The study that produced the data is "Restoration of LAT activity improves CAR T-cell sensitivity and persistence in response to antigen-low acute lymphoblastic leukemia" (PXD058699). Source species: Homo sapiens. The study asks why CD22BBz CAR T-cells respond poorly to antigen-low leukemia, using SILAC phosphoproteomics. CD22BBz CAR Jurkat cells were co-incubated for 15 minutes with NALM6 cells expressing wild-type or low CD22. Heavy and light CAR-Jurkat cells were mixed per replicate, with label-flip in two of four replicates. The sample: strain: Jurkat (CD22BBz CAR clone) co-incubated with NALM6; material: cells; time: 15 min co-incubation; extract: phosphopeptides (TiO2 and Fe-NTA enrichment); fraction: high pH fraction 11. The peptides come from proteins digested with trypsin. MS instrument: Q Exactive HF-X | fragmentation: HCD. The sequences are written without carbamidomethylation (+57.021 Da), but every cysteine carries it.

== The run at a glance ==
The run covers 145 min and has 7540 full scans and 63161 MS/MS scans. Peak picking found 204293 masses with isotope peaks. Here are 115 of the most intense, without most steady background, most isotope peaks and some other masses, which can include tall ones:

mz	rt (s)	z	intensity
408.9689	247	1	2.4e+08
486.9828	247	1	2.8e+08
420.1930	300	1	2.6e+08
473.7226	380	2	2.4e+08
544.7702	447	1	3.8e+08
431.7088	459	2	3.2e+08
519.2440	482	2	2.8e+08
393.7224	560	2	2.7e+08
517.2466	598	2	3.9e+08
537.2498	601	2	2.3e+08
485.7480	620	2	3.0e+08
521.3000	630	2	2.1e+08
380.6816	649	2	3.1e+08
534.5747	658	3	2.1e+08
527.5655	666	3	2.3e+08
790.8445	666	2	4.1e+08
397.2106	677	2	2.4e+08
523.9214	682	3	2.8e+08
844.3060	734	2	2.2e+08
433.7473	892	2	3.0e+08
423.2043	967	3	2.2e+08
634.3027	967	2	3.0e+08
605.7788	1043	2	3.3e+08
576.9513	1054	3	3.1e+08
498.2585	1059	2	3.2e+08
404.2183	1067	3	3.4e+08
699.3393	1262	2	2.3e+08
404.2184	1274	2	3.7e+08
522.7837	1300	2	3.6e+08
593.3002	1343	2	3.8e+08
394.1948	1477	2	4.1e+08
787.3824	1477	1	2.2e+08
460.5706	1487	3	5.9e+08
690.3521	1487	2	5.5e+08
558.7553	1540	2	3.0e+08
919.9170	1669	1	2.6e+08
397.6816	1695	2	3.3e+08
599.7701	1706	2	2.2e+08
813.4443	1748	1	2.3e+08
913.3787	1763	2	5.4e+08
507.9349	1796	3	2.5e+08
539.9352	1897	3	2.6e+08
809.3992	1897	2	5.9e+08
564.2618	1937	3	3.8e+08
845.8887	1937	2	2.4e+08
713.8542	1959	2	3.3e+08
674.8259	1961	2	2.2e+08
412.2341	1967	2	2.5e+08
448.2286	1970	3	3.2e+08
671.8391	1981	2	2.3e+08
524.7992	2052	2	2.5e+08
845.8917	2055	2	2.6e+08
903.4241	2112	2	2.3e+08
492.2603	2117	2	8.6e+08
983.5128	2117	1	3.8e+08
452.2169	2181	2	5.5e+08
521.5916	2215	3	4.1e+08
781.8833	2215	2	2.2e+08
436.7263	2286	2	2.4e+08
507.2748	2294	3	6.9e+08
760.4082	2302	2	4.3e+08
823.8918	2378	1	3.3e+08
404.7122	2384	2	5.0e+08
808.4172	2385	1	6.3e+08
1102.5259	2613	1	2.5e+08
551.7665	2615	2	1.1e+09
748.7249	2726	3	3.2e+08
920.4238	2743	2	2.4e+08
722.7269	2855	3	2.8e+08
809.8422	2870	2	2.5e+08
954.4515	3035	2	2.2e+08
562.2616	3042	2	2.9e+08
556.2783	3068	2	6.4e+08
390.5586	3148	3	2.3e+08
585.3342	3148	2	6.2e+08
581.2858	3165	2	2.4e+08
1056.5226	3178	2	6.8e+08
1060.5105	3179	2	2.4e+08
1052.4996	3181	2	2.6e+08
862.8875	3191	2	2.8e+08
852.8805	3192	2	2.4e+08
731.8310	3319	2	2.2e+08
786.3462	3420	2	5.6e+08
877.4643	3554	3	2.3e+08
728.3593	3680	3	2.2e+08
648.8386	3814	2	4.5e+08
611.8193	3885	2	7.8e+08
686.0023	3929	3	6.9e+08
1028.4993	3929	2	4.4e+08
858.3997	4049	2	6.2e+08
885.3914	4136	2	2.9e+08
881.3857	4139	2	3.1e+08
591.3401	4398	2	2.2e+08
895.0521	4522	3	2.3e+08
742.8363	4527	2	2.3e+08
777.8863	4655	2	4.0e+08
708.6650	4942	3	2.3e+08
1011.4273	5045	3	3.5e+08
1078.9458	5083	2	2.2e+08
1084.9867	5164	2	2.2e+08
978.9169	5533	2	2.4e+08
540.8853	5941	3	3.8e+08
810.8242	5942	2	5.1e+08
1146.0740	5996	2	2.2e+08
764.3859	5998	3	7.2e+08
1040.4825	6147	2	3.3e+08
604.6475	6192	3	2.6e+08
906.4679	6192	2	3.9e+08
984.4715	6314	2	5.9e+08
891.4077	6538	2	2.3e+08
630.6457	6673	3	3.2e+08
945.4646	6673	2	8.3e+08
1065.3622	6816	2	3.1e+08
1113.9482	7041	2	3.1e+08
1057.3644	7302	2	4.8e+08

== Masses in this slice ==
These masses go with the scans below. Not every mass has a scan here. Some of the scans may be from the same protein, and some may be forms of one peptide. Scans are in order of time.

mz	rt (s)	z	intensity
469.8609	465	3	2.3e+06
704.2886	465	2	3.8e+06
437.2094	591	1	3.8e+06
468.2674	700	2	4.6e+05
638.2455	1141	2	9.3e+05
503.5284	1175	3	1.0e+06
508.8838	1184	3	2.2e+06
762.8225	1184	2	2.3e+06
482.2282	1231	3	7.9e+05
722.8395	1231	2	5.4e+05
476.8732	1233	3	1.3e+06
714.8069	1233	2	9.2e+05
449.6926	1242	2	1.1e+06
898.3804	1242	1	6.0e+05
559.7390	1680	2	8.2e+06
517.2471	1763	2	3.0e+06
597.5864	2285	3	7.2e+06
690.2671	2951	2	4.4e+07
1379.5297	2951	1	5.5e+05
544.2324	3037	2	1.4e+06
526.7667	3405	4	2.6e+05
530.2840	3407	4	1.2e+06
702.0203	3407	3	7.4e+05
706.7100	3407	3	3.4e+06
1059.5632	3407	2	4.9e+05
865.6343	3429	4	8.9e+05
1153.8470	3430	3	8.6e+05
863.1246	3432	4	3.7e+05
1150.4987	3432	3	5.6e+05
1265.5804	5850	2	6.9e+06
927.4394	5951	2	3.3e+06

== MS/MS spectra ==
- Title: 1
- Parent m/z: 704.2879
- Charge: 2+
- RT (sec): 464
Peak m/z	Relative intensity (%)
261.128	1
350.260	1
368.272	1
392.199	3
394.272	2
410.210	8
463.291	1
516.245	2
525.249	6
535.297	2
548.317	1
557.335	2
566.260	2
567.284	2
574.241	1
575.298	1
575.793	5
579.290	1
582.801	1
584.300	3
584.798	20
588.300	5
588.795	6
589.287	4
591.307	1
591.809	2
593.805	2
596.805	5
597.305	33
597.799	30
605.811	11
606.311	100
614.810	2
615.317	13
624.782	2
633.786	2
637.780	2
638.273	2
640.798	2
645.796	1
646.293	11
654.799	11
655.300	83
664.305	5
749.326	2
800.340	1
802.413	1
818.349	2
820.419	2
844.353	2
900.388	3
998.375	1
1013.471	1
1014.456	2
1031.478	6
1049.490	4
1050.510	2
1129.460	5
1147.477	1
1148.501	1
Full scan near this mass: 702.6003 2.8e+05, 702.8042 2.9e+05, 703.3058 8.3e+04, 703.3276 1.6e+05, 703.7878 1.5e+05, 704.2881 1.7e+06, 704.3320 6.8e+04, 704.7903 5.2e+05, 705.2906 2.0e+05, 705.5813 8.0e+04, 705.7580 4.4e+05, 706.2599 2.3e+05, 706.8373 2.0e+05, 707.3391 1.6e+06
Rank 1: R(+6.02)S(+79.97)R(+6.02)S(+79.97)HSDNDR(+6.02)
Confidence: likely, 80%
Could also be: R(+6.02)S(+79.97)R(+6.02)SHS(+79.97)DNDR(+6.02), unlikely, 10%
Too few site-determining ions to place the modification firmly.
From: Serine/arginine-rich splicing factor 10 (SRSF10, O75494)
Peak assignments (best match):
655.300  precursor-H3PO4++
410.210  y3+
1129.460  b9-H3PO4+
900.388  b7-H3PO4+
392.199  y3-H2O+
818.349  y7-H3PO4+
749.326  y6+
394.272  b3-H3PO4+
574.241  y9-H3PO4++
1147.477  y9-H3PO4+
998.375  b7+

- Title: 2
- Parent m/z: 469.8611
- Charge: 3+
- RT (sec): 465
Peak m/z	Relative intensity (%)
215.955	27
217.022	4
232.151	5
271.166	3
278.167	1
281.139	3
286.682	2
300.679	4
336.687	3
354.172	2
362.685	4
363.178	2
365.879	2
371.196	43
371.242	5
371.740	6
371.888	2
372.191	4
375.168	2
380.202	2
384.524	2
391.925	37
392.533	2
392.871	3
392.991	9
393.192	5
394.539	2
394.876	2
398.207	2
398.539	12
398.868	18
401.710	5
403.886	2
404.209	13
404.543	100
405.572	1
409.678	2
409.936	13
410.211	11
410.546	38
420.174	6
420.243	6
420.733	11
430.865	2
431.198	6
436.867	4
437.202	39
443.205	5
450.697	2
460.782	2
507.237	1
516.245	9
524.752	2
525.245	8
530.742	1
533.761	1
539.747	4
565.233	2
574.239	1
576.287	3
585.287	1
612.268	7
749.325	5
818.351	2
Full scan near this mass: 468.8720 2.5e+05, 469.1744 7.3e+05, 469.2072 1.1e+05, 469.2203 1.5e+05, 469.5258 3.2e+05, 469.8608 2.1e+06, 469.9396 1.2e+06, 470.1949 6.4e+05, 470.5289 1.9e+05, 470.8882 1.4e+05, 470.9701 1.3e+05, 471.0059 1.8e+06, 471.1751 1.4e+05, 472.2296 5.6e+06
Rank 1: R(+6.02)S(+79.97)R(+6.02)S(+79.97)HSDNDR(+6.02)
Confidence: confident, 99%
Could also be: none
From: Serine/arginine-rich splicing factor 10 (SRSF10, O75494)
Peak assignments:
437.202  precursor-H3PO4+++
410.211  y3+
525.245  y4+
612.268  y5+
232.151  b2-H3PO4+
749.325  y6+
281.139  b4-H3PO4++
818.351  y7-H3PO4+
450.697  b7-H3PO4++
375.168  y6++
409.678  y7-H3PO4++
565.233  b9-H3PO4++
574.239  y9-H3PO4++

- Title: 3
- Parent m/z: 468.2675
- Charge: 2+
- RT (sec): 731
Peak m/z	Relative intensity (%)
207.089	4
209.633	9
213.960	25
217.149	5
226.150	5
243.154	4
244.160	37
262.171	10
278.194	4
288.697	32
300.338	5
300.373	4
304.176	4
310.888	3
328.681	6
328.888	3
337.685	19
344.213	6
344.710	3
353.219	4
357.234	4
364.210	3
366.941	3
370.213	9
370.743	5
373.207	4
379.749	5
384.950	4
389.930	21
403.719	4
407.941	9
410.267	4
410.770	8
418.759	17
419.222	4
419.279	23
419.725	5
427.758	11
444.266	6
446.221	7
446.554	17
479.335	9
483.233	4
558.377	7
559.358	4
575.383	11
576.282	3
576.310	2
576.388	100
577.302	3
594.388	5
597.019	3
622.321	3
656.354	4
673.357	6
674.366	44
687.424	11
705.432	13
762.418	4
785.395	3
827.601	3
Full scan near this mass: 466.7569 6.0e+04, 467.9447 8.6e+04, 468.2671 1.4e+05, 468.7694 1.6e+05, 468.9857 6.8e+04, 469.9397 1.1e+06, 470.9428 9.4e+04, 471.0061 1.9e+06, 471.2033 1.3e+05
Rank 1: K(+4.03)EPPR(+6.02)S(+79.97)K(+4.03)
Confidence: confident, 99%
Could also be: none
From: Serine/arginine-rich splicing factor 10 (SRSF10, O75494)
Peak assignments:
576.388  y5-H3PO4+
674.366  y5+
244.160  b2-H2O+
288.697  y5-H3PO4++
419.279  precursor-H3PO4++
337.685  y5++
705.432  y6-H3PO4+
687.424  b6-H3PO4+
262.171  b2+
479.335  y4-H3PO4+
328.681  y5-H2O++
344.213  b6-H3PO4++
357.234  internal PPR(+6.02)
353.219  y6-H3PO4++
656.354  y5-H2O+
577.302  y4+
785.395  b6+

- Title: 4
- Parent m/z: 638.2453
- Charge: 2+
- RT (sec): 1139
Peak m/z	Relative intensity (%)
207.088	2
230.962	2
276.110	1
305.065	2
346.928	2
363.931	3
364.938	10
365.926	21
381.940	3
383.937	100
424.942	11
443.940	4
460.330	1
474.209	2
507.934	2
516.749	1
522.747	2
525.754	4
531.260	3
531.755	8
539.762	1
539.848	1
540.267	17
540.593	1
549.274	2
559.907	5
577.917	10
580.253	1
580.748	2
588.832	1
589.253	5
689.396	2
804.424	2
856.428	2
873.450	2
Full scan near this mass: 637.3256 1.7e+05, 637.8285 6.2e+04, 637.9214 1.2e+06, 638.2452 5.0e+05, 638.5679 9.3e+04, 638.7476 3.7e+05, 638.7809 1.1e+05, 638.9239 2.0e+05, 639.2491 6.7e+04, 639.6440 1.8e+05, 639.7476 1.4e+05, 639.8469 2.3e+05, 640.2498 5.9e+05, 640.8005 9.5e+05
Rank 1: S(+79.97)HS(+79.97)DNDR(+6.02)FK(+4.03)
Confidence: likely, 80%
Could also be: none
From: Serine/arginine-rich splicing factor 10 (SRSF10, O75494), if the peptide is right
Peak assignments:
589.253  precursor-H3PO4++
873.450  y7-H3PO4+
804.424  y6+
305.065  b2+
207.088  b2-H3PO4+
689.396  y5+
460.330  y3+

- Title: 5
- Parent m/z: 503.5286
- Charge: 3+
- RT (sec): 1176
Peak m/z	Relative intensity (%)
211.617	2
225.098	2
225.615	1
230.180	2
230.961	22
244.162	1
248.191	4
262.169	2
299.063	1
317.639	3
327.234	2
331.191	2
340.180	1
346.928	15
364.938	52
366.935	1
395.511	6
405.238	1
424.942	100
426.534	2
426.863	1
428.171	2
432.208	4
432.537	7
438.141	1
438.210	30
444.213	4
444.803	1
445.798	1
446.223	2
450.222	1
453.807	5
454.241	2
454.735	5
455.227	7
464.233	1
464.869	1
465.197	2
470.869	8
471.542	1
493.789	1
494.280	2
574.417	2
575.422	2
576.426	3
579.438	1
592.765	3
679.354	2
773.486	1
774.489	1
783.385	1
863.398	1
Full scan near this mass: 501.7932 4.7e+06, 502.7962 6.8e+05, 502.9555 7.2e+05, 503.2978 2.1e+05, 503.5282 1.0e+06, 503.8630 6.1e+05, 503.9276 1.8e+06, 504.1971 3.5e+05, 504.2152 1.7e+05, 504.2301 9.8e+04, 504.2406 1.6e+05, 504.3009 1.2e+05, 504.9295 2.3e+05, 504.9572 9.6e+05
Rank 1: S(+79.97)RSHS(+79.97)DNDRFK
Confidence: possible, 40%
Could also be: SRS(+79.97)HS(+79.97)DNDRFK, unlikely, 20%
Too few site-determining ions to place the modification firmly.
From: Serine/arginine-rich splicing factor 10 (SRSF10, O75494), if the peptide is right
Peak assignments (best match):
470.869  precursor-H3PO4+++
432.208  y7-H3PO4++
679.354  y5+
340.180  y5++
450.222  b4-H3PO4+
225.615  b4-H3PO4++
863.398  y7-H3PO4+

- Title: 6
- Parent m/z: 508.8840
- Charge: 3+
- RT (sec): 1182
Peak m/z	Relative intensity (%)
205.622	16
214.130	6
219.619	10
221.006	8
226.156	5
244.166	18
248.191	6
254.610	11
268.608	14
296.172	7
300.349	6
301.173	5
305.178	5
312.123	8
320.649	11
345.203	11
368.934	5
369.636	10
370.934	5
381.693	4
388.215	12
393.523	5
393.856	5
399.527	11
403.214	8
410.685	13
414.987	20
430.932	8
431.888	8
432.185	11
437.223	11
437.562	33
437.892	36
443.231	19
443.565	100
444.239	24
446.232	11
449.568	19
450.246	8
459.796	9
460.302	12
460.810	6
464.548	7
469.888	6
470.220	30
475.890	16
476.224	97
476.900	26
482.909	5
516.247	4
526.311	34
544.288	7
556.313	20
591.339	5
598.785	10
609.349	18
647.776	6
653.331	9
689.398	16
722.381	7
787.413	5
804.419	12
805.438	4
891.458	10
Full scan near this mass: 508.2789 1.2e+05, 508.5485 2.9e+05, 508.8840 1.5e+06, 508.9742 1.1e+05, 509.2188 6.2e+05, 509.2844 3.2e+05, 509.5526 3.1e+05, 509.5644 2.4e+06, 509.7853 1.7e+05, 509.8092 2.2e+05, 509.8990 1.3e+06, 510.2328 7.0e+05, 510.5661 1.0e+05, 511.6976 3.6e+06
Rank 1: S(+79.97)R(+6.02)S(+79.97)HSDNDR(+6.02)FK(+4.03)
Confidence: possible, 45%
Could also be: none
From: Serine/arginine-rich splicing factor 10 (SRSF10, O75494), if the peptide is right
Peak assignments:
476.224  precursor-H3PO4+++
689.398  y5+
268.608  b4-H3PO4++
804.419  y6+
437.223  y7-H2O++
345.203  y5++
446.232  y7++
891.458  y7+
369.636  b6-H3PO4++
312.123  b5-H3PO4++

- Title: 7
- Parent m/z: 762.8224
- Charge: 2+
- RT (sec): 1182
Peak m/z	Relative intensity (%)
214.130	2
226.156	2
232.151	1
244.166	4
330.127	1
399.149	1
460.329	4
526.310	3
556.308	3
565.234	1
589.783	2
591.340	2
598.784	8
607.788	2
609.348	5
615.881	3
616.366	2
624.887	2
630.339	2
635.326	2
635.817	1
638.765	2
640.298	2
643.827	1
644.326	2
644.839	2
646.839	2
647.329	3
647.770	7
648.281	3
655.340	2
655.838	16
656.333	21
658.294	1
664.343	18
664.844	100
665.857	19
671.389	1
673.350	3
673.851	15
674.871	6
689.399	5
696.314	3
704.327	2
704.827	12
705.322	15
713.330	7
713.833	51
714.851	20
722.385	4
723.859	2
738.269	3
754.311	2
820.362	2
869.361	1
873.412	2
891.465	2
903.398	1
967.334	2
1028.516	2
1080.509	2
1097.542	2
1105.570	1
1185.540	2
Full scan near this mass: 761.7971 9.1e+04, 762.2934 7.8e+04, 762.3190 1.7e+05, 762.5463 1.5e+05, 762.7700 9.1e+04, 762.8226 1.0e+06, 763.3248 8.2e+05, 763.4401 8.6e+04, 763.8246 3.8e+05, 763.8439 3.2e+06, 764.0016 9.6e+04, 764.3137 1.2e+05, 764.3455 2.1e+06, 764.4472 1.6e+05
Rank 1: S(+79.97)R(+6.02)S(+79.97)HSDNDR(+6.02)FK(+4.03)
Confidence: confident, 99%
Could also be: none
From: Serine/arginine-rich splicing factor 10 (SRSF10, O75494)
Peak assignments:
713.833  precursor-H3PO4++
689.399  y5+
460.329  y3+
738.269  b6-H3PO4+
1028.516  y8+
967.334  b8-H3PO4+
630.339  y10-H3PO4++
638.765  b10-H3PO4++
891.465  y7+
754.311  precursor-NH3++
1097.542  y9-H3PO4+
671.389  y5-H2O+
232.151  b2-H3PO4+
399.149  b3-H3PO4+
565.234  b9-H3PO4++
330.127  b2+

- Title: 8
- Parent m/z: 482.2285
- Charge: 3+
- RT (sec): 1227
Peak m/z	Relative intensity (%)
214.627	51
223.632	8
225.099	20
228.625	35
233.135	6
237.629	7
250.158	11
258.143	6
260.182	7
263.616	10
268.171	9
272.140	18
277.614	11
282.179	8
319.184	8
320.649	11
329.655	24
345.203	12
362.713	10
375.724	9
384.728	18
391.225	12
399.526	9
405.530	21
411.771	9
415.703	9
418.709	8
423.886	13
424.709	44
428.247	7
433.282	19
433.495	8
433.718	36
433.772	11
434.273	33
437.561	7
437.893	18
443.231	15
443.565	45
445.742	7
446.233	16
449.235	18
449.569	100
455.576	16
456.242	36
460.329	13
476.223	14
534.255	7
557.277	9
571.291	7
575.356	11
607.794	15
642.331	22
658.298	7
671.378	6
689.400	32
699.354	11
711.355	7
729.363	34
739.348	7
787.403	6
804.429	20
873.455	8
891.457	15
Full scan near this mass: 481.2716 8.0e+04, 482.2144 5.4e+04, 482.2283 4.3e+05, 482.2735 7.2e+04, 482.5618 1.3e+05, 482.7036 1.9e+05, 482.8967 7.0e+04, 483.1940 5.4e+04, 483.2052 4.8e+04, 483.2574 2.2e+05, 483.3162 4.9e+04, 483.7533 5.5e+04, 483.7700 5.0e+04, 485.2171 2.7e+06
Relative to scan 7, this peptide measures about 79.97 Da lighter. Shared peaks include that scan's y3+, y5+ and y7+. Shifted by that mass: that scan's b2+ to 250.158.
Rank 1: SR(+6.02)S(+79.97)HSDNDR(+6.02)FK(+4.03)
Confidence: probable, 90%
Could also be: S(+79.97)R(+6.02)SHSDNDR(+6.02)FK(+4.03), unlikely, 5%
Too few site-determining ions to place the modification firmly.
From: Serine/arginine-rich splicing factor 10 (SRSF10, O75494)
Peak assignments (best match):
449.569  precursor-H3PO4+++
456.242  b4-H3PO4+
228.625  b4-H3PO4++
689.400  y5+
329.655  b6-H3PO4++
804.429  y6+
272.140  b5-H3PO4++
446.233  y7++
891.457  y7+
476.223  precursor-H2O+++
460.329  y3+
345.203  y5++
575.356  y4+
277.614  b4++
250.158  b2+
319.184  b3-H3PO4+
873.455  y7-H2O+
658.298  b6-H3PO4+
233.135  b2-NH3+
787.403  y6-NH3+

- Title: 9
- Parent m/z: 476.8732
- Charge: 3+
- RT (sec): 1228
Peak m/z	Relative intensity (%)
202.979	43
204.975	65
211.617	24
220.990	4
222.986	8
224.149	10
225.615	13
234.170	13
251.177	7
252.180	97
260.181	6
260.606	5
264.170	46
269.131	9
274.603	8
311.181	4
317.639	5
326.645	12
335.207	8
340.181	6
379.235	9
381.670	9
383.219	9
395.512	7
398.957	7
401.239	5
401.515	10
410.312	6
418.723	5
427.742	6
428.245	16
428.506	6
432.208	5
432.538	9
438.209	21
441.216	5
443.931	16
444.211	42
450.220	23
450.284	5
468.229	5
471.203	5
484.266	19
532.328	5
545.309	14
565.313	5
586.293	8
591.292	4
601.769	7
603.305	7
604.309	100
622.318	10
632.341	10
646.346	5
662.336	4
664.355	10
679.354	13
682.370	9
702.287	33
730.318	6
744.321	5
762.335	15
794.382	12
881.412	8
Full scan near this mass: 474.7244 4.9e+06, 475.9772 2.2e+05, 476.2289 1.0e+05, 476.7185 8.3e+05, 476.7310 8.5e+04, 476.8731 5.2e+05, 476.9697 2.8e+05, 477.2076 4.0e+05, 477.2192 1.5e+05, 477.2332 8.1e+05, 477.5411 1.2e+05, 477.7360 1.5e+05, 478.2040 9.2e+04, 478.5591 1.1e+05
Rank 1: S(+79.97)RSHSDNDRFK
Confidence: possible, 60%
Could also be: SRS(+79.97)HSDNDRFK, unlikely, 35%; SRSHS(+79.97)DNDRFK, unlikely, 5%
Too few site-determining ions to place the modification firmly.
From: Serine/arginine-rich splicing factor 10 (SRSF10, O75494)
Peak assignments (best match):
444.211  precursor-H3PO4+++
450.220  b4-H3PO4+
225.615  b4-H3PO4++
679.354  y5+
326.645  b6-H3PO4++
794.382  y6+
269.131  b5-H3PO4++
881.412  y7+
274.603  b4++
340.181  y5++
450.284  y3+
565.313  y4+
471.203  precursor-NH3+++
441.216  y7++
432.208  y7-H2O++

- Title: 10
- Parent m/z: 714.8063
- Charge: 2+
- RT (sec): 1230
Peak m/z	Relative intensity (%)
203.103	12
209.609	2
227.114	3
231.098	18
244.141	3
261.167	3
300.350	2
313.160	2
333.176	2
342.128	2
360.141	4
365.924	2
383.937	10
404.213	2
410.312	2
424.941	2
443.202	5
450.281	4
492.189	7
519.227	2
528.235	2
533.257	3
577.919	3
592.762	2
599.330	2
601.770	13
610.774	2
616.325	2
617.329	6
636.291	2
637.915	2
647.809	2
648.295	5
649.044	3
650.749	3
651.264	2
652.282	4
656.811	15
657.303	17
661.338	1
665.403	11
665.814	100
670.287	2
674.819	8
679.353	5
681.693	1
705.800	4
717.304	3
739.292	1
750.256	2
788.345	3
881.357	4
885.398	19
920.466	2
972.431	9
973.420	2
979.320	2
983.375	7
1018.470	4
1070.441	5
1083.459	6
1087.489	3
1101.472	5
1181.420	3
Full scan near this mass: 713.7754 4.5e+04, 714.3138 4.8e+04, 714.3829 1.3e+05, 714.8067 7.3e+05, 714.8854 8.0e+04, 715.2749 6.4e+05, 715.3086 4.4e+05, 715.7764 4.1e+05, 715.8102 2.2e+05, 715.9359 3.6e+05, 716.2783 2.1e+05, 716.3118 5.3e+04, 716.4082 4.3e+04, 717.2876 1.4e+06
Rank 1: SRS(+79.97)HSDNDRFK
Confidence: probable, 90%
Could also be: none
From: Serine/arginine-rich splicing factor 10 (SRSF10, O75494)
Peak assignments:
665.814  precursor-H3PO4++
679.353  y5+
450.281  y3+
1018.470  y8+
652.282  b6-H3PO4+
881.357  b8-H3PO4+
705.800  precursor-H2O++
244.141  b2+
1087.489  y9-H3PO4+
227.114  b2-NH3+
313.160  b3-H3PO4+
592.762  b10-H3PO4++
750.256  b6+
519.227  b9-H3PO4++
979.320  b8+
661.338  y5-H2O+

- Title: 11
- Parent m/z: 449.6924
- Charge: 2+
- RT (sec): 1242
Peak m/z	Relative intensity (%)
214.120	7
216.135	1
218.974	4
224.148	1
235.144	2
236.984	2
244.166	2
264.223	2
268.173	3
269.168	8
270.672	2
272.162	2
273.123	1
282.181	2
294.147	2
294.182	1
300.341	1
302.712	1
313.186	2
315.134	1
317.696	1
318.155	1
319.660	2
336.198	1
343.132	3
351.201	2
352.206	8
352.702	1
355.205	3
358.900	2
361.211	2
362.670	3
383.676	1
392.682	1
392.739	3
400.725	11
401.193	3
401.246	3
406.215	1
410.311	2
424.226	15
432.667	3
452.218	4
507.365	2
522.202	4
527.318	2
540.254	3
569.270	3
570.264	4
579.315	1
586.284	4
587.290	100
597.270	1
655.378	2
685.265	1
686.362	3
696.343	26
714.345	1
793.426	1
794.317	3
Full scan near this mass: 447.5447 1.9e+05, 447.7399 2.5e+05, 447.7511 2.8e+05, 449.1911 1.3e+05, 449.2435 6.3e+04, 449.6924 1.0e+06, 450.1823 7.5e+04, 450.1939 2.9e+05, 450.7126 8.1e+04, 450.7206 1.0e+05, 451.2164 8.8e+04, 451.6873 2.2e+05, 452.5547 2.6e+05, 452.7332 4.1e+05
Rank 1: NVYS(+79.97)SSR(+6.02)
Confidence: probable, 95%
Could also be: none
From: Serine/arginine-rich splicing factor 10 (SRSF10, O75494)
Peak assignments:
587.290  y5-H3PO4+
424.226  y4-H3PO4+
214.120  b2+
522.202  y4+
686.362  y6-H3PO4+
355.205  y3+
343.132  y5++
268.173  y2+
294.147  y5-H3PO4++
685.265  y5+

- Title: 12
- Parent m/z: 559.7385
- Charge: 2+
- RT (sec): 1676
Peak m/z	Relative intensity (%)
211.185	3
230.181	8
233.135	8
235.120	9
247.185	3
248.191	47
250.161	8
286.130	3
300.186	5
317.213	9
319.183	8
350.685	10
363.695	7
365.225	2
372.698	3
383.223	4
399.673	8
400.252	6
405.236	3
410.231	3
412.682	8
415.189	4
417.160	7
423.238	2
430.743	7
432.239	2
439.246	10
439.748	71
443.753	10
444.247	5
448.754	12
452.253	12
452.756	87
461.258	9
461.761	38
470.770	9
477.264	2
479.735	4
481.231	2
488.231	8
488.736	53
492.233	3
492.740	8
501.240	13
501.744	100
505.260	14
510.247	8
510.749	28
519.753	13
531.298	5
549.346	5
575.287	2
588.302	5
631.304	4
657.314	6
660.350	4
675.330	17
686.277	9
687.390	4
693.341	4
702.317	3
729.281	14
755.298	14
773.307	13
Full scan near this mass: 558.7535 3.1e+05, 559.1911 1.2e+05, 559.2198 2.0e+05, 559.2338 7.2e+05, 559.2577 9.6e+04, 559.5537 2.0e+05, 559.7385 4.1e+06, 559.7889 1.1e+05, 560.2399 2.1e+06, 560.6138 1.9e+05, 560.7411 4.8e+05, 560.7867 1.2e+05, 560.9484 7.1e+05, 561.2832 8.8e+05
Rank 1: SR(+6.02)S(+79.97)WTS(+79.97)PK(+4.03)
Confidence: probable, 95%
Could also be: none
From: Serine/arginine-rich splicing factor 10 (SRSF10, O75494)
Peak assignments:
248.191  y2+
510.749  precursor-H3PO4++
505.260  b4-H3PO4+
773.307  b6-H3PO4+
686.277  b5-H2O+
317.213  y3-H3PO4+
233.135  b2-NH3+
319.183  b3-H3PO4+
250.161  b2+
230.181  y2-H2O+
417.160  b3+
415.189  y3+
702.317  y5+

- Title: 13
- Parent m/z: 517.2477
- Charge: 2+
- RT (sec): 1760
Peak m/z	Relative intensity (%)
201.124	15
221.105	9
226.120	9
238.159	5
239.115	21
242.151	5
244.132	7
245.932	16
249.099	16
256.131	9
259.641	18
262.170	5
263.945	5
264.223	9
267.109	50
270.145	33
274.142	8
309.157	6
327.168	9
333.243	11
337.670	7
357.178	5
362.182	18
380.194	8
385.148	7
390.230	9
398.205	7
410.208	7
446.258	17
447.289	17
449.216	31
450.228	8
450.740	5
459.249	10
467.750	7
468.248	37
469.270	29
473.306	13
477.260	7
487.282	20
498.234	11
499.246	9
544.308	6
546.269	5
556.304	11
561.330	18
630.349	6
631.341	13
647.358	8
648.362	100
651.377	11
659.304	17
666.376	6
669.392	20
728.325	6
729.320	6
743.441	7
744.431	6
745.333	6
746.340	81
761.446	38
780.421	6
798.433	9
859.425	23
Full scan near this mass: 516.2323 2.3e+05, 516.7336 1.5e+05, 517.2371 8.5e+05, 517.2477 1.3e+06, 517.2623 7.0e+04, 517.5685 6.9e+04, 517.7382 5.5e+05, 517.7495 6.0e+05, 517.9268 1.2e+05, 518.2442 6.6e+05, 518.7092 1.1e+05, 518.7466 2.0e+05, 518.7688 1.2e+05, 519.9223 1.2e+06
Rank 1: SSLSNNS(+79.97)LK(+4.03)
Confidence: confident, 99%
Could also be: none
From: Ankyrin repeat domain-containing protein 50 (ANKRD50, Q9ULJ7)
Peak assignments:
648.362  y6-H3PO4+
746.340  y6+
761.446  y7-H3PO4+
270.145  b3-H2O+
859.425  y7+
561.330  y5-H3PO4+
447.289  y4-H3PO4+
659.304  y5+
333.243  y3-H3PO4+
264.223  y2+
729.320  y6-NH3+
728.325  y6-H2O+
357.178  b4-H2O+

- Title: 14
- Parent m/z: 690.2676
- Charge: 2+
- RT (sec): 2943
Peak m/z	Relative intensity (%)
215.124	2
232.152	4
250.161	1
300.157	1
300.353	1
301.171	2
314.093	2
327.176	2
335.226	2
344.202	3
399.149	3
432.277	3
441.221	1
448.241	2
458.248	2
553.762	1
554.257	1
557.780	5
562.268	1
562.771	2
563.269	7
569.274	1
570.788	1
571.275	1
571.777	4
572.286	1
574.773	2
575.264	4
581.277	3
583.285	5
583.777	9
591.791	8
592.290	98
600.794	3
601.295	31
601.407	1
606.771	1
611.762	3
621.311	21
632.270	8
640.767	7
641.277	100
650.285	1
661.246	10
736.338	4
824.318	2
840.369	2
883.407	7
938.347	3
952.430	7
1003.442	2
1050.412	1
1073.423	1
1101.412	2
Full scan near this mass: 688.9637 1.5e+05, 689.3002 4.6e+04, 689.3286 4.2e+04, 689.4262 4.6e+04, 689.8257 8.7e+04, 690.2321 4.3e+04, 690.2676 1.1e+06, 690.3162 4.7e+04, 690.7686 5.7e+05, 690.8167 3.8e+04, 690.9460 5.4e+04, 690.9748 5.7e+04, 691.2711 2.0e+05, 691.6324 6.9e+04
Rank 1: S(+79.97)R(+6.02)S(+79.97)FDYNYR(+6.02)
Confidence: confident, 99%
Could also be: none
From: Serine/arginine-rich splicing factor 10 (SRSF10, O75494)
Peak assignments:
641.277  precursor-H3PO4++
621.311  y4+
661.246  b5-H3PO4+
883.407  y6+
952.430  y7-H3PO4+
557.780  y8-H3PO4++
736.338  y5+
232.152  b2-H3PO4+
938.347  b7-H3PO4+
399.149  b3-H3PO4+
344.202  y2+
458.248  y3+
1101.412  b8-H3PO4+
327.176  y2-NH3+
314.093  b4-NH3++
824.318  b6-H3PO4+
606.771  y8++
1050.412  y7+
441.221  y3-NH3+

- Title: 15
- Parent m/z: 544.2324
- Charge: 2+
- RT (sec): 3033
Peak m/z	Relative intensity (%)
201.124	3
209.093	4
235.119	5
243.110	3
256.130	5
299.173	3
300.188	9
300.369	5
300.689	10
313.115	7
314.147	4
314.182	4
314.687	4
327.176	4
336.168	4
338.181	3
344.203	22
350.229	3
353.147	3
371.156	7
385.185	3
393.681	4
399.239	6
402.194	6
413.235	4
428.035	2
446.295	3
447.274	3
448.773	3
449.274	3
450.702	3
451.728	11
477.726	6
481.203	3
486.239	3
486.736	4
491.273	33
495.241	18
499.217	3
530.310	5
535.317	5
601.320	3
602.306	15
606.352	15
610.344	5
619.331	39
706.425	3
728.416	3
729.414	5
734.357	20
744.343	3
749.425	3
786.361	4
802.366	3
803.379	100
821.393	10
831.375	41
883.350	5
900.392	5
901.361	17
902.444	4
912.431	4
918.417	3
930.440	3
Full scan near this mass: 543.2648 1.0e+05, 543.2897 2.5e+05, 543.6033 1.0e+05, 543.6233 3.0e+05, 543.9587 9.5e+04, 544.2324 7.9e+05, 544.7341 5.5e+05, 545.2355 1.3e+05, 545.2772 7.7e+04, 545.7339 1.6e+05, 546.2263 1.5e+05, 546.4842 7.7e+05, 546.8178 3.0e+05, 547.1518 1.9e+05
Rank 1: SVS(+79.97)DQFYR(+6.02)
Confidence: confident, 99%
Could also be: none
From: Eukaryotic translation initiation factor 5 (EIF5, P55010)
Peak assignments:
803.379  y6-H3PO4+
619.331  y4+
491.273  y3+
344.203  y2+
734.357  y5+
495.241  precursor-H3PO4++
901.361  y6+
602.306  y4-NH3+
451.728  y7-H3PO4++
371.156  b4-H3PO4+
402.194  y6-H3PO4++
256.130  b3-H3PO4+
883.350  y6-H2O+
902.444  y7-H3PO4+
327.176  y2-NH3+
601.320  y4-H2O+
499.217  b5-H3PO4+

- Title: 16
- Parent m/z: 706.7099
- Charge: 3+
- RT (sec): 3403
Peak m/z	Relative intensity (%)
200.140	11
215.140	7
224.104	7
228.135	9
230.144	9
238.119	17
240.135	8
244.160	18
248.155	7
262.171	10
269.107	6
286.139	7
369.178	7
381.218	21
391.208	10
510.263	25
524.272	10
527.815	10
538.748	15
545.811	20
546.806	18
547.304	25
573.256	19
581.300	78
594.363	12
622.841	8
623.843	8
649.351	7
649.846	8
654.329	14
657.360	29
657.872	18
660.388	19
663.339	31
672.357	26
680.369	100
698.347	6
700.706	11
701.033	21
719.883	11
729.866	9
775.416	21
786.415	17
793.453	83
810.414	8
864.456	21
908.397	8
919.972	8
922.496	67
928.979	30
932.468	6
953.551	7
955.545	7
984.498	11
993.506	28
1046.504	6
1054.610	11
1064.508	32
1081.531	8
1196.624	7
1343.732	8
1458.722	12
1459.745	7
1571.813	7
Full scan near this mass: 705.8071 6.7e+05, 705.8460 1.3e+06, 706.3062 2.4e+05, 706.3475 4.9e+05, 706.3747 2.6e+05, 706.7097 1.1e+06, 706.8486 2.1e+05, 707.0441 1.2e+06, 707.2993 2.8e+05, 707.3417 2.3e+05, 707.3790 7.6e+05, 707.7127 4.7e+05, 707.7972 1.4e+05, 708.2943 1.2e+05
Rank 1: K(+4.03)EEGVIDSSDK(+4.03)EIVAEAER(+6.02)
Confidence: confident, 99%
Could also be: none
From: Eukaryotic translation initiation factor 5 (EIF5, P55010)
Peak assignments:
680.369  y6+
793.453  y7+
581.300  y5+
922.496  y8+
1064.508  b10+
663.339  b12++
928.979  y17++
993.506  y18++
672.357  y12++
547.304  b5+
510.263  y4+
381.218  y3+
775.416  b7+
864.456  y16++
701.033  precursor-NH3+++
660.388  b6+
244.160  b2-H2O+
786.415  y14++
654.329  b12-H2O++
1458.722  y13+
984.498  y18-H2O++
719.883  b13++
1054.610  y9+
700.706  precursor-H2O+++
262.171  b2+
527.815  y9++
729.866  y13++
919.972  y17-H2O++
286.139  internal EGV
1571.813  y14+
248.155  internal DK(+4.03)
1196.624  b11+
1046.504  b10-H2O+

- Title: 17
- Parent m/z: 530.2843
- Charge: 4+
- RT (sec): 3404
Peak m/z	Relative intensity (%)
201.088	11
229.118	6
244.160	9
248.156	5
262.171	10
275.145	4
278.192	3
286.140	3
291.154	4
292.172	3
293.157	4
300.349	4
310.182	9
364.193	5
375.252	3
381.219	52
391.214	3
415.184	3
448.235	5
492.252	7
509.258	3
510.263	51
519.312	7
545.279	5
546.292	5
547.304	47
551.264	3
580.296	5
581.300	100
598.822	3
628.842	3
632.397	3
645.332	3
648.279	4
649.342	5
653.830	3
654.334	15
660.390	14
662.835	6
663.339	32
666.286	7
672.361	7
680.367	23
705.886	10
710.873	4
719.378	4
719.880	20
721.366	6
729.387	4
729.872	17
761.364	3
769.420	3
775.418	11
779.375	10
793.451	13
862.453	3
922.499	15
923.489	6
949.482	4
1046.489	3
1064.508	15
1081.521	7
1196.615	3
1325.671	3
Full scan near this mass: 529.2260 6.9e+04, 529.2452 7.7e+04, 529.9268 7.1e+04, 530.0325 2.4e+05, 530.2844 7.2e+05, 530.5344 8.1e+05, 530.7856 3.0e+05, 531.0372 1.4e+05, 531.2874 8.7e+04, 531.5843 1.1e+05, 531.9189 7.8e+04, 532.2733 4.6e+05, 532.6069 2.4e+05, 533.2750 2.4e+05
Same neutral mass as scan 16, at another charge and at about the same time. Shared peaks include scan 16's y3+, y4+, y5+, y6+, y7+, y8+, y12++ and y13++.
Rank 1: K(+4.03)EEGVIDSSDK(+4.03)EIVAEAER(+6.02)
Confidence: confident, 99%
Could also be: none
From: Eukaryotic translation initiation factor 5 (EIF5, P55010)
Peak assignments:
581.300  y5+
381.219  y3+
510.263  y4+
547.304  b5+
663.339  b12++
680.367  y6+
719.880  b13++
729.872  y13++
654.334  b12-H2O++
1064.508  b10+
922.499  y8+
660.390  b6+
793.451  y7+
775.418  b7+
201.088  internal AE
262.171  b2+
310.182  y2+
244.160  b2-H2O+
672.361  y12++
492.252  y4-H2O+
519.312  a5+
229.118  internal ID
721.366  y13-NH3++
448.235  b4+
364.193  y3-NH3+
248.156  internal DK(+4.03)
949.482  b9+
710.873  b13-H2O++
291.154  y5++
293.157  y2-NH3+
1196.615  b11+
391.214  b3+
769.420  b14++
1046.489  b10-H2O+
375.252  internal K(+4.03)EI
632.397  a6+
628.842  y11++
598.822  b11++
862.453  b8+
292.172  y2-H2O+
1325.671  b12+
415.184  internal EEGV
286.140  internal EGV

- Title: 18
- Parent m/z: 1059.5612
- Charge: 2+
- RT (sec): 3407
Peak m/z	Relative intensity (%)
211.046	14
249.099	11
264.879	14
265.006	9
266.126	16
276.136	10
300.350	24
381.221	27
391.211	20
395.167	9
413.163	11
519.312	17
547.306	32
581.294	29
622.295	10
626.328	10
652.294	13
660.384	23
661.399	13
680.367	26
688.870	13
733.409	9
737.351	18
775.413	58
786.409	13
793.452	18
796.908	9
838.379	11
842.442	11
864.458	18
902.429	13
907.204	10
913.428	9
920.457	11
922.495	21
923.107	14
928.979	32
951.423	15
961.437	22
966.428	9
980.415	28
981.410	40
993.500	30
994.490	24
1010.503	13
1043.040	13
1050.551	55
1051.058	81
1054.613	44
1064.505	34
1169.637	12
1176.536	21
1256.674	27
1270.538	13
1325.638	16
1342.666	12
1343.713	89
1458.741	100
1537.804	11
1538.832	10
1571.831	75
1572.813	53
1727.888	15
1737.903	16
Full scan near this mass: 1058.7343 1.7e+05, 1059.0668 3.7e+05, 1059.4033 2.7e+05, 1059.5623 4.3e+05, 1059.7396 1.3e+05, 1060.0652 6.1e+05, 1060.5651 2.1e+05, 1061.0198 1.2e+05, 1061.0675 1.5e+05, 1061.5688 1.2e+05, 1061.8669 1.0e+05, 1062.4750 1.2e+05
Same neutral mass as scan 16, at another charge and at about the same time. Shared peaks include scan 16's y8+, y9+, y13+, y14+, y14++, y16++, y17++ and y18++.
Rank 1: K(+4.03)EEGVIDSSDK(+4.03)EIVAEAER(+6.02)
Confidence: confident, 99%
Could also be: none
From: Eukaryotic translation initiation factor 5 (EIF5, P55010)
Peak assignments:
1458.741  y13+
1343.713  y12+
1051.058  precursor-NH3++
1571.831  y14+
775.413  b7+
1050.551  precursor-H2O++
1054.613  y9+
1064.505  b10+
928.979  y17++
547.306  b5+
993.500  y18++
581.294  y5+
1256.674  y11+
381.221  y3+
680.367  y6+
660.384  b6+
922.495  y8+
391.211  b3+
864.458  y16++
793.452  y7+
1737.903  b16+
1727.888  y16+
786.409  y14++
1169.637  y10+
920.457  y17-NH3++
1537.804  b14+

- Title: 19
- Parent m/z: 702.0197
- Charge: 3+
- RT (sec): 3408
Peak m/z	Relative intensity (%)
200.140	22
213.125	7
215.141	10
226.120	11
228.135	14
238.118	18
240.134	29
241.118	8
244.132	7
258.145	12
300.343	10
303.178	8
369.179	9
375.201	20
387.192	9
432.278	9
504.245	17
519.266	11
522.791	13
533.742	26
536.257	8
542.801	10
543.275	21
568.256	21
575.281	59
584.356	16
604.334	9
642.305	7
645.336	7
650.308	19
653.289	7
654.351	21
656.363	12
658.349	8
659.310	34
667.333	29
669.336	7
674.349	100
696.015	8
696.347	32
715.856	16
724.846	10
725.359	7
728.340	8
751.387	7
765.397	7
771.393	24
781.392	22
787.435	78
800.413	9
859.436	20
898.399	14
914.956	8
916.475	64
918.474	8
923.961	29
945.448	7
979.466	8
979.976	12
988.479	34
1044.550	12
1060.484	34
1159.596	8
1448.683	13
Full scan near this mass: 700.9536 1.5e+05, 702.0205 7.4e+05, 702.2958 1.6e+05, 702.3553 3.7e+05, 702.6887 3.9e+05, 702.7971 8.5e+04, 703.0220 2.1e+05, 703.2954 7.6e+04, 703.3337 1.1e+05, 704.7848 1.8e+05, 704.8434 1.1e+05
Rank 1: KEEGVIDSSDKEIVAEAER
Confidence: confident, 99%
Could also be: none
From: Eukaryotic translation initiation factor 5 (EIF5, P55010)
Peak assignments:
674.349  y6+
787.435  y7+
916.475  y8+
575.281  y5+
659.310  b12++
1060.484  b10+
988.479  y18++
696.347  precursor-NH3+++
240.134  b2-H2O+
923.961  y17++
667.333  y12++
771.393  b7+
781.392  y14++
543.275  b5+
375.201  y3+
859.436  y16++
650.308  b12-H2O++
504.245  y4+
715.856  b13++
1448.683  y13+
522.791  y9++
258.145  b2+
656.363  b6+
979.976  y18-NH3++
724.846  y13++
369.179  b3-H2O+
387.192  b3+
914.956  y17-H2O++
1159.596  y10+
696.015  precursor-H2O+++
241.118  b2-NH3+
979.466  y18-H2O++
765.397  b14++
244.132  internal DK
945.448  b9+

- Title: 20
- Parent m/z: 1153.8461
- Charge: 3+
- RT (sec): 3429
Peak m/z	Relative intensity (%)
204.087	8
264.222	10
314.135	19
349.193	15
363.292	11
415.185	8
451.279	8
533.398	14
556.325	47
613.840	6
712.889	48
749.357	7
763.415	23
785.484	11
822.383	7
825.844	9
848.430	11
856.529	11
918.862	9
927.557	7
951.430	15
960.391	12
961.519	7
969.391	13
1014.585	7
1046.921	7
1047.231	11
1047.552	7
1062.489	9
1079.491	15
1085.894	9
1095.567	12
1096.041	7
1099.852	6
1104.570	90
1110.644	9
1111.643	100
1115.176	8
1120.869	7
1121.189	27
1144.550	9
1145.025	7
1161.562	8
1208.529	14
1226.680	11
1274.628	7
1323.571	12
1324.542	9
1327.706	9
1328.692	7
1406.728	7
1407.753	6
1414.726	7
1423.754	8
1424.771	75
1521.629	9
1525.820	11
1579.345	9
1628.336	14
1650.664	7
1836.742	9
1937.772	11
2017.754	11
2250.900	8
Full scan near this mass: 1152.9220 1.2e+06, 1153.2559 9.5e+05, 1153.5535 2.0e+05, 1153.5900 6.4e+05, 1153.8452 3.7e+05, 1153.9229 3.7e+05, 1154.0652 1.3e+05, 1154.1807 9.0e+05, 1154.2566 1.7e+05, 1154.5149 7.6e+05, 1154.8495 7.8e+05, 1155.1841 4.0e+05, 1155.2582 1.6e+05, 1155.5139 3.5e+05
Rank 1: GER(+6.02)PTM(+15.99)QEQEDS(+79.97)EEGETPTDPSAAHDGIVIK(+4.03)
Confidence: confident, 99%
Could also be: none
From: Zinc finger protein 777 (ZNF777, Q9ULD5)
Peak assignments:
1111.643  y11+
1424.771  y14+
712.889  y14++
556.325  y11++
1121.189  precursor-H3PO4+++
763.415  y15++
314.135  internal PTD
349.193  b3+
1079.491  b9+
951.430  b8+
1208.529  b10+
533.398  y5+
969.391  b17-H3PO4++
1323.571  b11+
785.484  y7+
363.292  y3+
1525.820  y15+
856.529  y8+
1226.680  y12+
2017.754  b17-H2O+
1937.772  b17-H3PO4+
264.222  y2+
1521.629  b13-H3PO4+
1327.706  y13+
1836.742  b16-H3PO4+
825.844  b14-H3PO4++
918.862  b16-H3PO4++
415.185  internal TPTD
2250.900  b20-H3PO4+
1014.585  y10+
1650.664  b14-H3PO4+
927.557  y9+
822.383  b7+
1407.753  y14-NH3+
613.840  y12++

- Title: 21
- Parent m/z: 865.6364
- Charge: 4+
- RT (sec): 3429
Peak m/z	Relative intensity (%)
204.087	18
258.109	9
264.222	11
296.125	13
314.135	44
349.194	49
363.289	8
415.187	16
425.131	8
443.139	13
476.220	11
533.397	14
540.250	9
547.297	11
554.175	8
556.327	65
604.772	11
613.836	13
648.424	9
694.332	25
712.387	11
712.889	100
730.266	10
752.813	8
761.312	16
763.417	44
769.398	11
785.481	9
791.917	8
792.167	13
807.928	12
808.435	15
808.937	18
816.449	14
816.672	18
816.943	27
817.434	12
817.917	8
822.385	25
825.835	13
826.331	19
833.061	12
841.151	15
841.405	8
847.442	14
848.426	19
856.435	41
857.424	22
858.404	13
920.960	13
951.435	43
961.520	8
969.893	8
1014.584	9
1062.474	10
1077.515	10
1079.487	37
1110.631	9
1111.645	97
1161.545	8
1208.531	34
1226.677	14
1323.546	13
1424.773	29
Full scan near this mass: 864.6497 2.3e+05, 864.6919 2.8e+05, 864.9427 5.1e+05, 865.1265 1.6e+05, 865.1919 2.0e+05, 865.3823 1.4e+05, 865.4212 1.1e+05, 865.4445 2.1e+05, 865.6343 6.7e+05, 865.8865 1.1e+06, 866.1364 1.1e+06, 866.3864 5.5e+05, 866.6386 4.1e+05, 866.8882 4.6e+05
Same neutral mass as scan 20, in a different charge state and at about the same time. The peaks in common include that scan's y10+, y11+, y11++, y12+, y12++, y14+, y14++ and y15++.
Rank 1: GER(+6.02)PTM(+15.99)QEQEDS(+79.97)EEGETPTDPSAAHDGIVIK(+4.03)
Confidence: probable, 95%
Could also be: none
From: Zinc finger protein 777 (ZNF777, Q9ULD5)
Peak assignments:
712.889  y14++
1111.645  y11+
556.327  y11++
349.194  b3+
763.417  y15++
314.135  internal PTD
951.435  b8+
856.435  y17++
1079.487  b9+
1208.531  b10+
1424.773  y14+
694.332  b6+
822.385  b7+
826.331  b14-H3PO4++ 13C
761.312  b13-H3PO4++
841.151  precursor-H3PO4++++
1226.677  y12+
533.397  y5+
847.442  y17-H2O++
920.960  y18++
825.835  b14-H3PO4++
296.125  internal PTD-H2O
613.836  y12++
1323.546  b11+
264.222  y2+
476.220  b8++
604.772  b10++
547.297  b5+
1062.474  b9-NH3+
1077.515  y21-H3PO4++
785.481  y7+
258.109  internal QE
1014.584  y10+
540.250  b9++
648.424  y6+
363.289  y3+
841.405  precursor-H3PO4++++ 13C

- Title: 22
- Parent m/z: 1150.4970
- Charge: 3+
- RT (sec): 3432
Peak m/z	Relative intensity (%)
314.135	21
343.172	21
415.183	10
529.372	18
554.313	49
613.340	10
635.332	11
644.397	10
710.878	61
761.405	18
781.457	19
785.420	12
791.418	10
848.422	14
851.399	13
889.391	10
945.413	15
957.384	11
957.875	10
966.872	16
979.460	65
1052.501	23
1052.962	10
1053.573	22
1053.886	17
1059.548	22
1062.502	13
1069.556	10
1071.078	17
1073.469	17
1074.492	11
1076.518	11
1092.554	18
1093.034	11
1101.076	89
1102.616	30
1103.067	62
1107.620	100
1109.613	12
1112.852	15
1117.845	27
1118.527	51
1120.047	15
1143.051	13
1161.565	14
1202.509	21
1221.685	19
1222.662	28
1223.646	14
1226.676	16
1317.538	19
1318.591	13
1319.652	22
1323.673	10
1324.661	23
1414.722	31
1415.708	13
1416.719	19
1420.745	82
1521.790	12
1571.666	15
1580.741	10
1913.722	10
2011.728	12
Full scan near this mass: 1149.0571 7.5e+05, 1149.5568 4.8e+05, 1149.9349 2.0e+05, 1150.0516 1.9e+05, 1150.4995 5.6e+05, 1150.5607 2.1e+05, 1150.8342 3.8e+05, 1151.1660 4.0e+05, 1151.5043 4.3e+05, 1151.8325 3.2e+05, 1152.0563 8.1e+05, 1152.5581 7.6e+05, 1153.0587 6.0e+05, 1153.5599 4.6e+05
Rank 1: GERPTM(+15.99)QEQEDS(+79.97)EEGETPTDPSAAHDGIVIK
Confidence: probable, 85%
Could also be: none
From: Zinc finger protein 777 (ZNF777, Q9ULD5)
Peak assignments:
1107.620  y11+
1420.745  y14+
710.878  y14++
554.313  y11++
1222.662  y12+
1117.845  precursor-H3PO4+++
1202.509  b10+
314.135  internal PTD
343.172  b3+
1317.538  b11+
781.457  y7+
761.405  y15++
529.372  y5+
1073.469  b9+
945.413  b8+
1521.790  y15+
2011.728  b17-H2O+
1323.673  y13+
644.397  y6+
415.183  internal TPTD

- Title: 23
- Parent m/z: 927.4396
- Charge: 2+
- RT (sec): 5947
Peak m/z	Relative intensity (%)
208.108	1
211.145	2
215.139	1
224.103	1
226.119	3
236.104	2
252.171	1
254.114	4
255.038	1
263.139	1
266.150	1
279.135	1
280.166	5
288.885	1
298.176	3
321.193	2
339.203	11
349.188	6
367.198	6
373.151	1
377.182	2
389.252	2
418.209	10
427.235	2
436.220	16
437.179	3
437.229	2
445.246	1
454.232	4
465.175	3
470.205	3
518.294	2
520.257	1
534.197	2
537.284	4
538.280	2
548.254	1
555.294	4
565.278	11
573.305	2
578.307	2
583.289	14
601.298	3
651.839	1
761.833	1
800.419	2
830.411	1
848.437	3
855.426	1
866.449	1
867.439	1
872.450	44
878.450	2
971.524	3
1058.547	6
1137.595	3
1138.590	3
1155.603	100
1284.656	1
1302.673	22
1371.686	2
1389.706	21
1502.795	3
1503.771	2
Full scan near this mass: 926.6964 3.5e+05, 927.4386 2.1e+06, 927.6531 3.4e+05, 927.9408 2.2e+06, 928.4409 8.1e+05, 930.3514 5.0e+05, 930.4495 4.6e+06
Rank 1: SS(+79.97)PLSFPSVPQEETLR
Confidence: likely, 80%
Could also be: S(+79.97)SPLSFPSVPQEETLR, unlikely, 20%
Too few site-determining ions to place the modification firmly.
From: Zinc finger protein 777 (ZNF777, Q9ULD5)
Peak assignments (best match):
1155.603  y10+
872.450  y7+
1302.673  y11+
1389.706  y12+
367.198  b4-H3PO4+
1058.547  y9+
280.166  internal PLS-H2O
254.114  b3-H3PO4+
454.232  b5-H3PO4+
465.175  b4+
298.176  internal PLS
971.524  y8+
226.119  internal PQ
601.298  b6-H3PO4+
437.179  a4+
1502.795  y13+
1138.590  y10-H2O+ 13C
1137.595  y10-H2O+
518.294  y4+
211.145  internal PL
578.307  y10++
878.450  precursor-H3PO4++
389.252  y3+
534.197  b5-H2O+
800.419  y14++
1371.686  y12-H2O+
651.839  y11++
855.426  y7-NH3+
1284.656  y11-H2O+
445.246  internal PLSF
255.038  b2+
215.139  internal TL

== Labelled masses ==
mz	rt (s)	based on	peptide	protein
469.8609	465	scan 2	R(+6.02)S(+79.97)R(+6.02)S(+79.97)HSDNDR(+6.02)	SRSF10
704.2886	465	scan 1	R(+6.02)S(+79.97)R(+6.02)S(+79.97)HSDNDR(+6.02) (site uncertain)	SRSF10
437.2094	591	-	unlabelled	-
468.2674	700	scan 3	K(+4.03)EPPR(+6.02)S(+79.97)K(+4.03)	SRSF10
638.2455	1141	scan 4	S(+79.97)HS(+79.97)DNDR(+6.02)FK(+4.03) (uncertain)	SRSF10, if the peptide is right
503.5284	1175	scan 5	S(+79.97)RSHS(+79.97)DNDRFK (only a guess)	SRSF10, if the peptide is right
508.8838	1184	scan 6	S(+79.97)R(+6.02)S(+79.97)HSDNDR(+6.02)FK(+4.03) (only a guess)	SRSF10, if the peptide is right
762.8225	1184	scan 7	S(+79.97)R(+6.02)S(+79.97)HSDNDR(+6.02)FK(+4.03)	SRSF10
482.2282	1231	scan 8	SR(+6.02)S(+79.97)HSDNDR(+6.02)FK(+4.03) (site uncertain)	SRSF10
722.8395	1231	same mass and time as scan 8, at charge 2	SR(+6.02)S(+79.97)HSDNDR(+6.02)FK(+4.03) (site uncertain)	SRSF10
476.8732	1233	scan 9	S(+79.97)RSHSDNDRFK (site uncertain)	SRSF10
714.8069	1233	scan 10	SRS(+79.97)HSDNDRFK	SRSF10
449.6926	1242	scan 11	NVYS(+79.97)SSR(+6.02)	SRSF10
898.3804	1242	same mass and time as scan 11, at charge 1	NVYS(+79.97)SSR(+6.02)	SRSF10
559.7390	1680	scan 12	SR(+6.02)S(+79.97)WTS(+79.97)PK(+4.03)	SRSF10
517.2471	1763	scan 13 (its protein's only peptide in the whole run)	SSLSNNS(+79.97)LK(+4.03)	ANKRD50 (rests on one peptide)
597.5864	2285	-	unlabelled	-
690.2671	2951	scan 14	S(+79.97)R(+6.02)S(+79.97)FDYNYR(+6.02)	SRSF10
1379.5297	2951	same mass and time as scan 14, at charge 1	S(+79.97)R(+6.02)S(+79.97)FDYNYR(+6.02)	SRSF10
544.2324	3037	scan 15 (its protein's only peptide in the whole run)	SVS(+79.97)DQFYR(+6.02)	EIF5 (rests on one peptide)
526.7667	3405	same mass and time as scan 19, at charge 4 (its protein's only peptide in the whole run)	KEEGVIDSSDKEIVAEAER	EIF5 (rests on one peptide)
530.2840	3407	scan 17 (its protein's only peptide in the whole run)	K(+4.03)EEGVIDSSDK(+4.03)EIVAEAER(+6.02)	EIF5 (rests on one peptide)
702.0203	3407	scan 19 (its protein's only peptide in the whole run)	KEEGVIDSSDKEIVAEAER	EIF5 (rests on one peptide)
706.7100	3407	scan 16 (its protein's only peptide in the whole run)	K(+4.03)EEGVIDSSDK(+4.03)EIVAEAER(+6.02)	EIF5 (rests on one peptide)
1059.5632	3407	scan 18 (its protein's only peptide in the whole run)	K(+4.03)EEGVIDSSDK(+4.03)EIVAEAER(+6.02)	EIF5 (rests on one peptide)
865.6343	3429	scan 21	GER(+6.02)PTM(+15.99)QEQEDS(+79.97)EEGETPTDPSAAHDGIVIK(+4.03)	ZNF777
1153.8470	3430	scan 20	GER(+6.02)PTM(+15.99)QEQEDS(+79.97)EEGETPTDPSAAHDGIVIK(+4.03)	ZNF777
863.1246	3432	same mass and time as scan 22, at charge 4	GERPTM(+15.99)QEQEDS(+79.97)EEGETPTDPSAAHDGIVIK	ZNF777
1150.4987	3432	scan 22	GERPTM(+15.99)QEQEDS(+79.97)EEGETPTDPSAAHDGIVIK	ZNF777
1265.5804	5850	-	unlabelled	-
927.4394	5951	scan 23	SS(+79.97)PLSFPSVPQEETLR (site uncertain)	ZNF777

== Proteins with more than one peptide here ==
- Scans 1, 2, 3, 7, 8, 9, 10, 11, 12 and 14: 6 peptides of Serine/arginine-rich splicing factor 10 (SRSF10, O75494). These scans cover residues 103-109, 131-139, 155-166, 230-236 and 251-258 of its 262 residues. Scans 4, 5 and 6 may belong here too.
- Scans 15, 16, 17, 18 and 19: 2 peptides of Eukaryotic translation initiation factor 5 (EIF5, P55010). These scans cover residues 8-15 and 251-269 of its 431 residues.
- Scans 20, 21, 22 and 23: 2 peptides of Zinc finger protein 777 (ZNF777, Q9ULD5). These scans cover residues 6-21 and 340-370 of its 831 residues.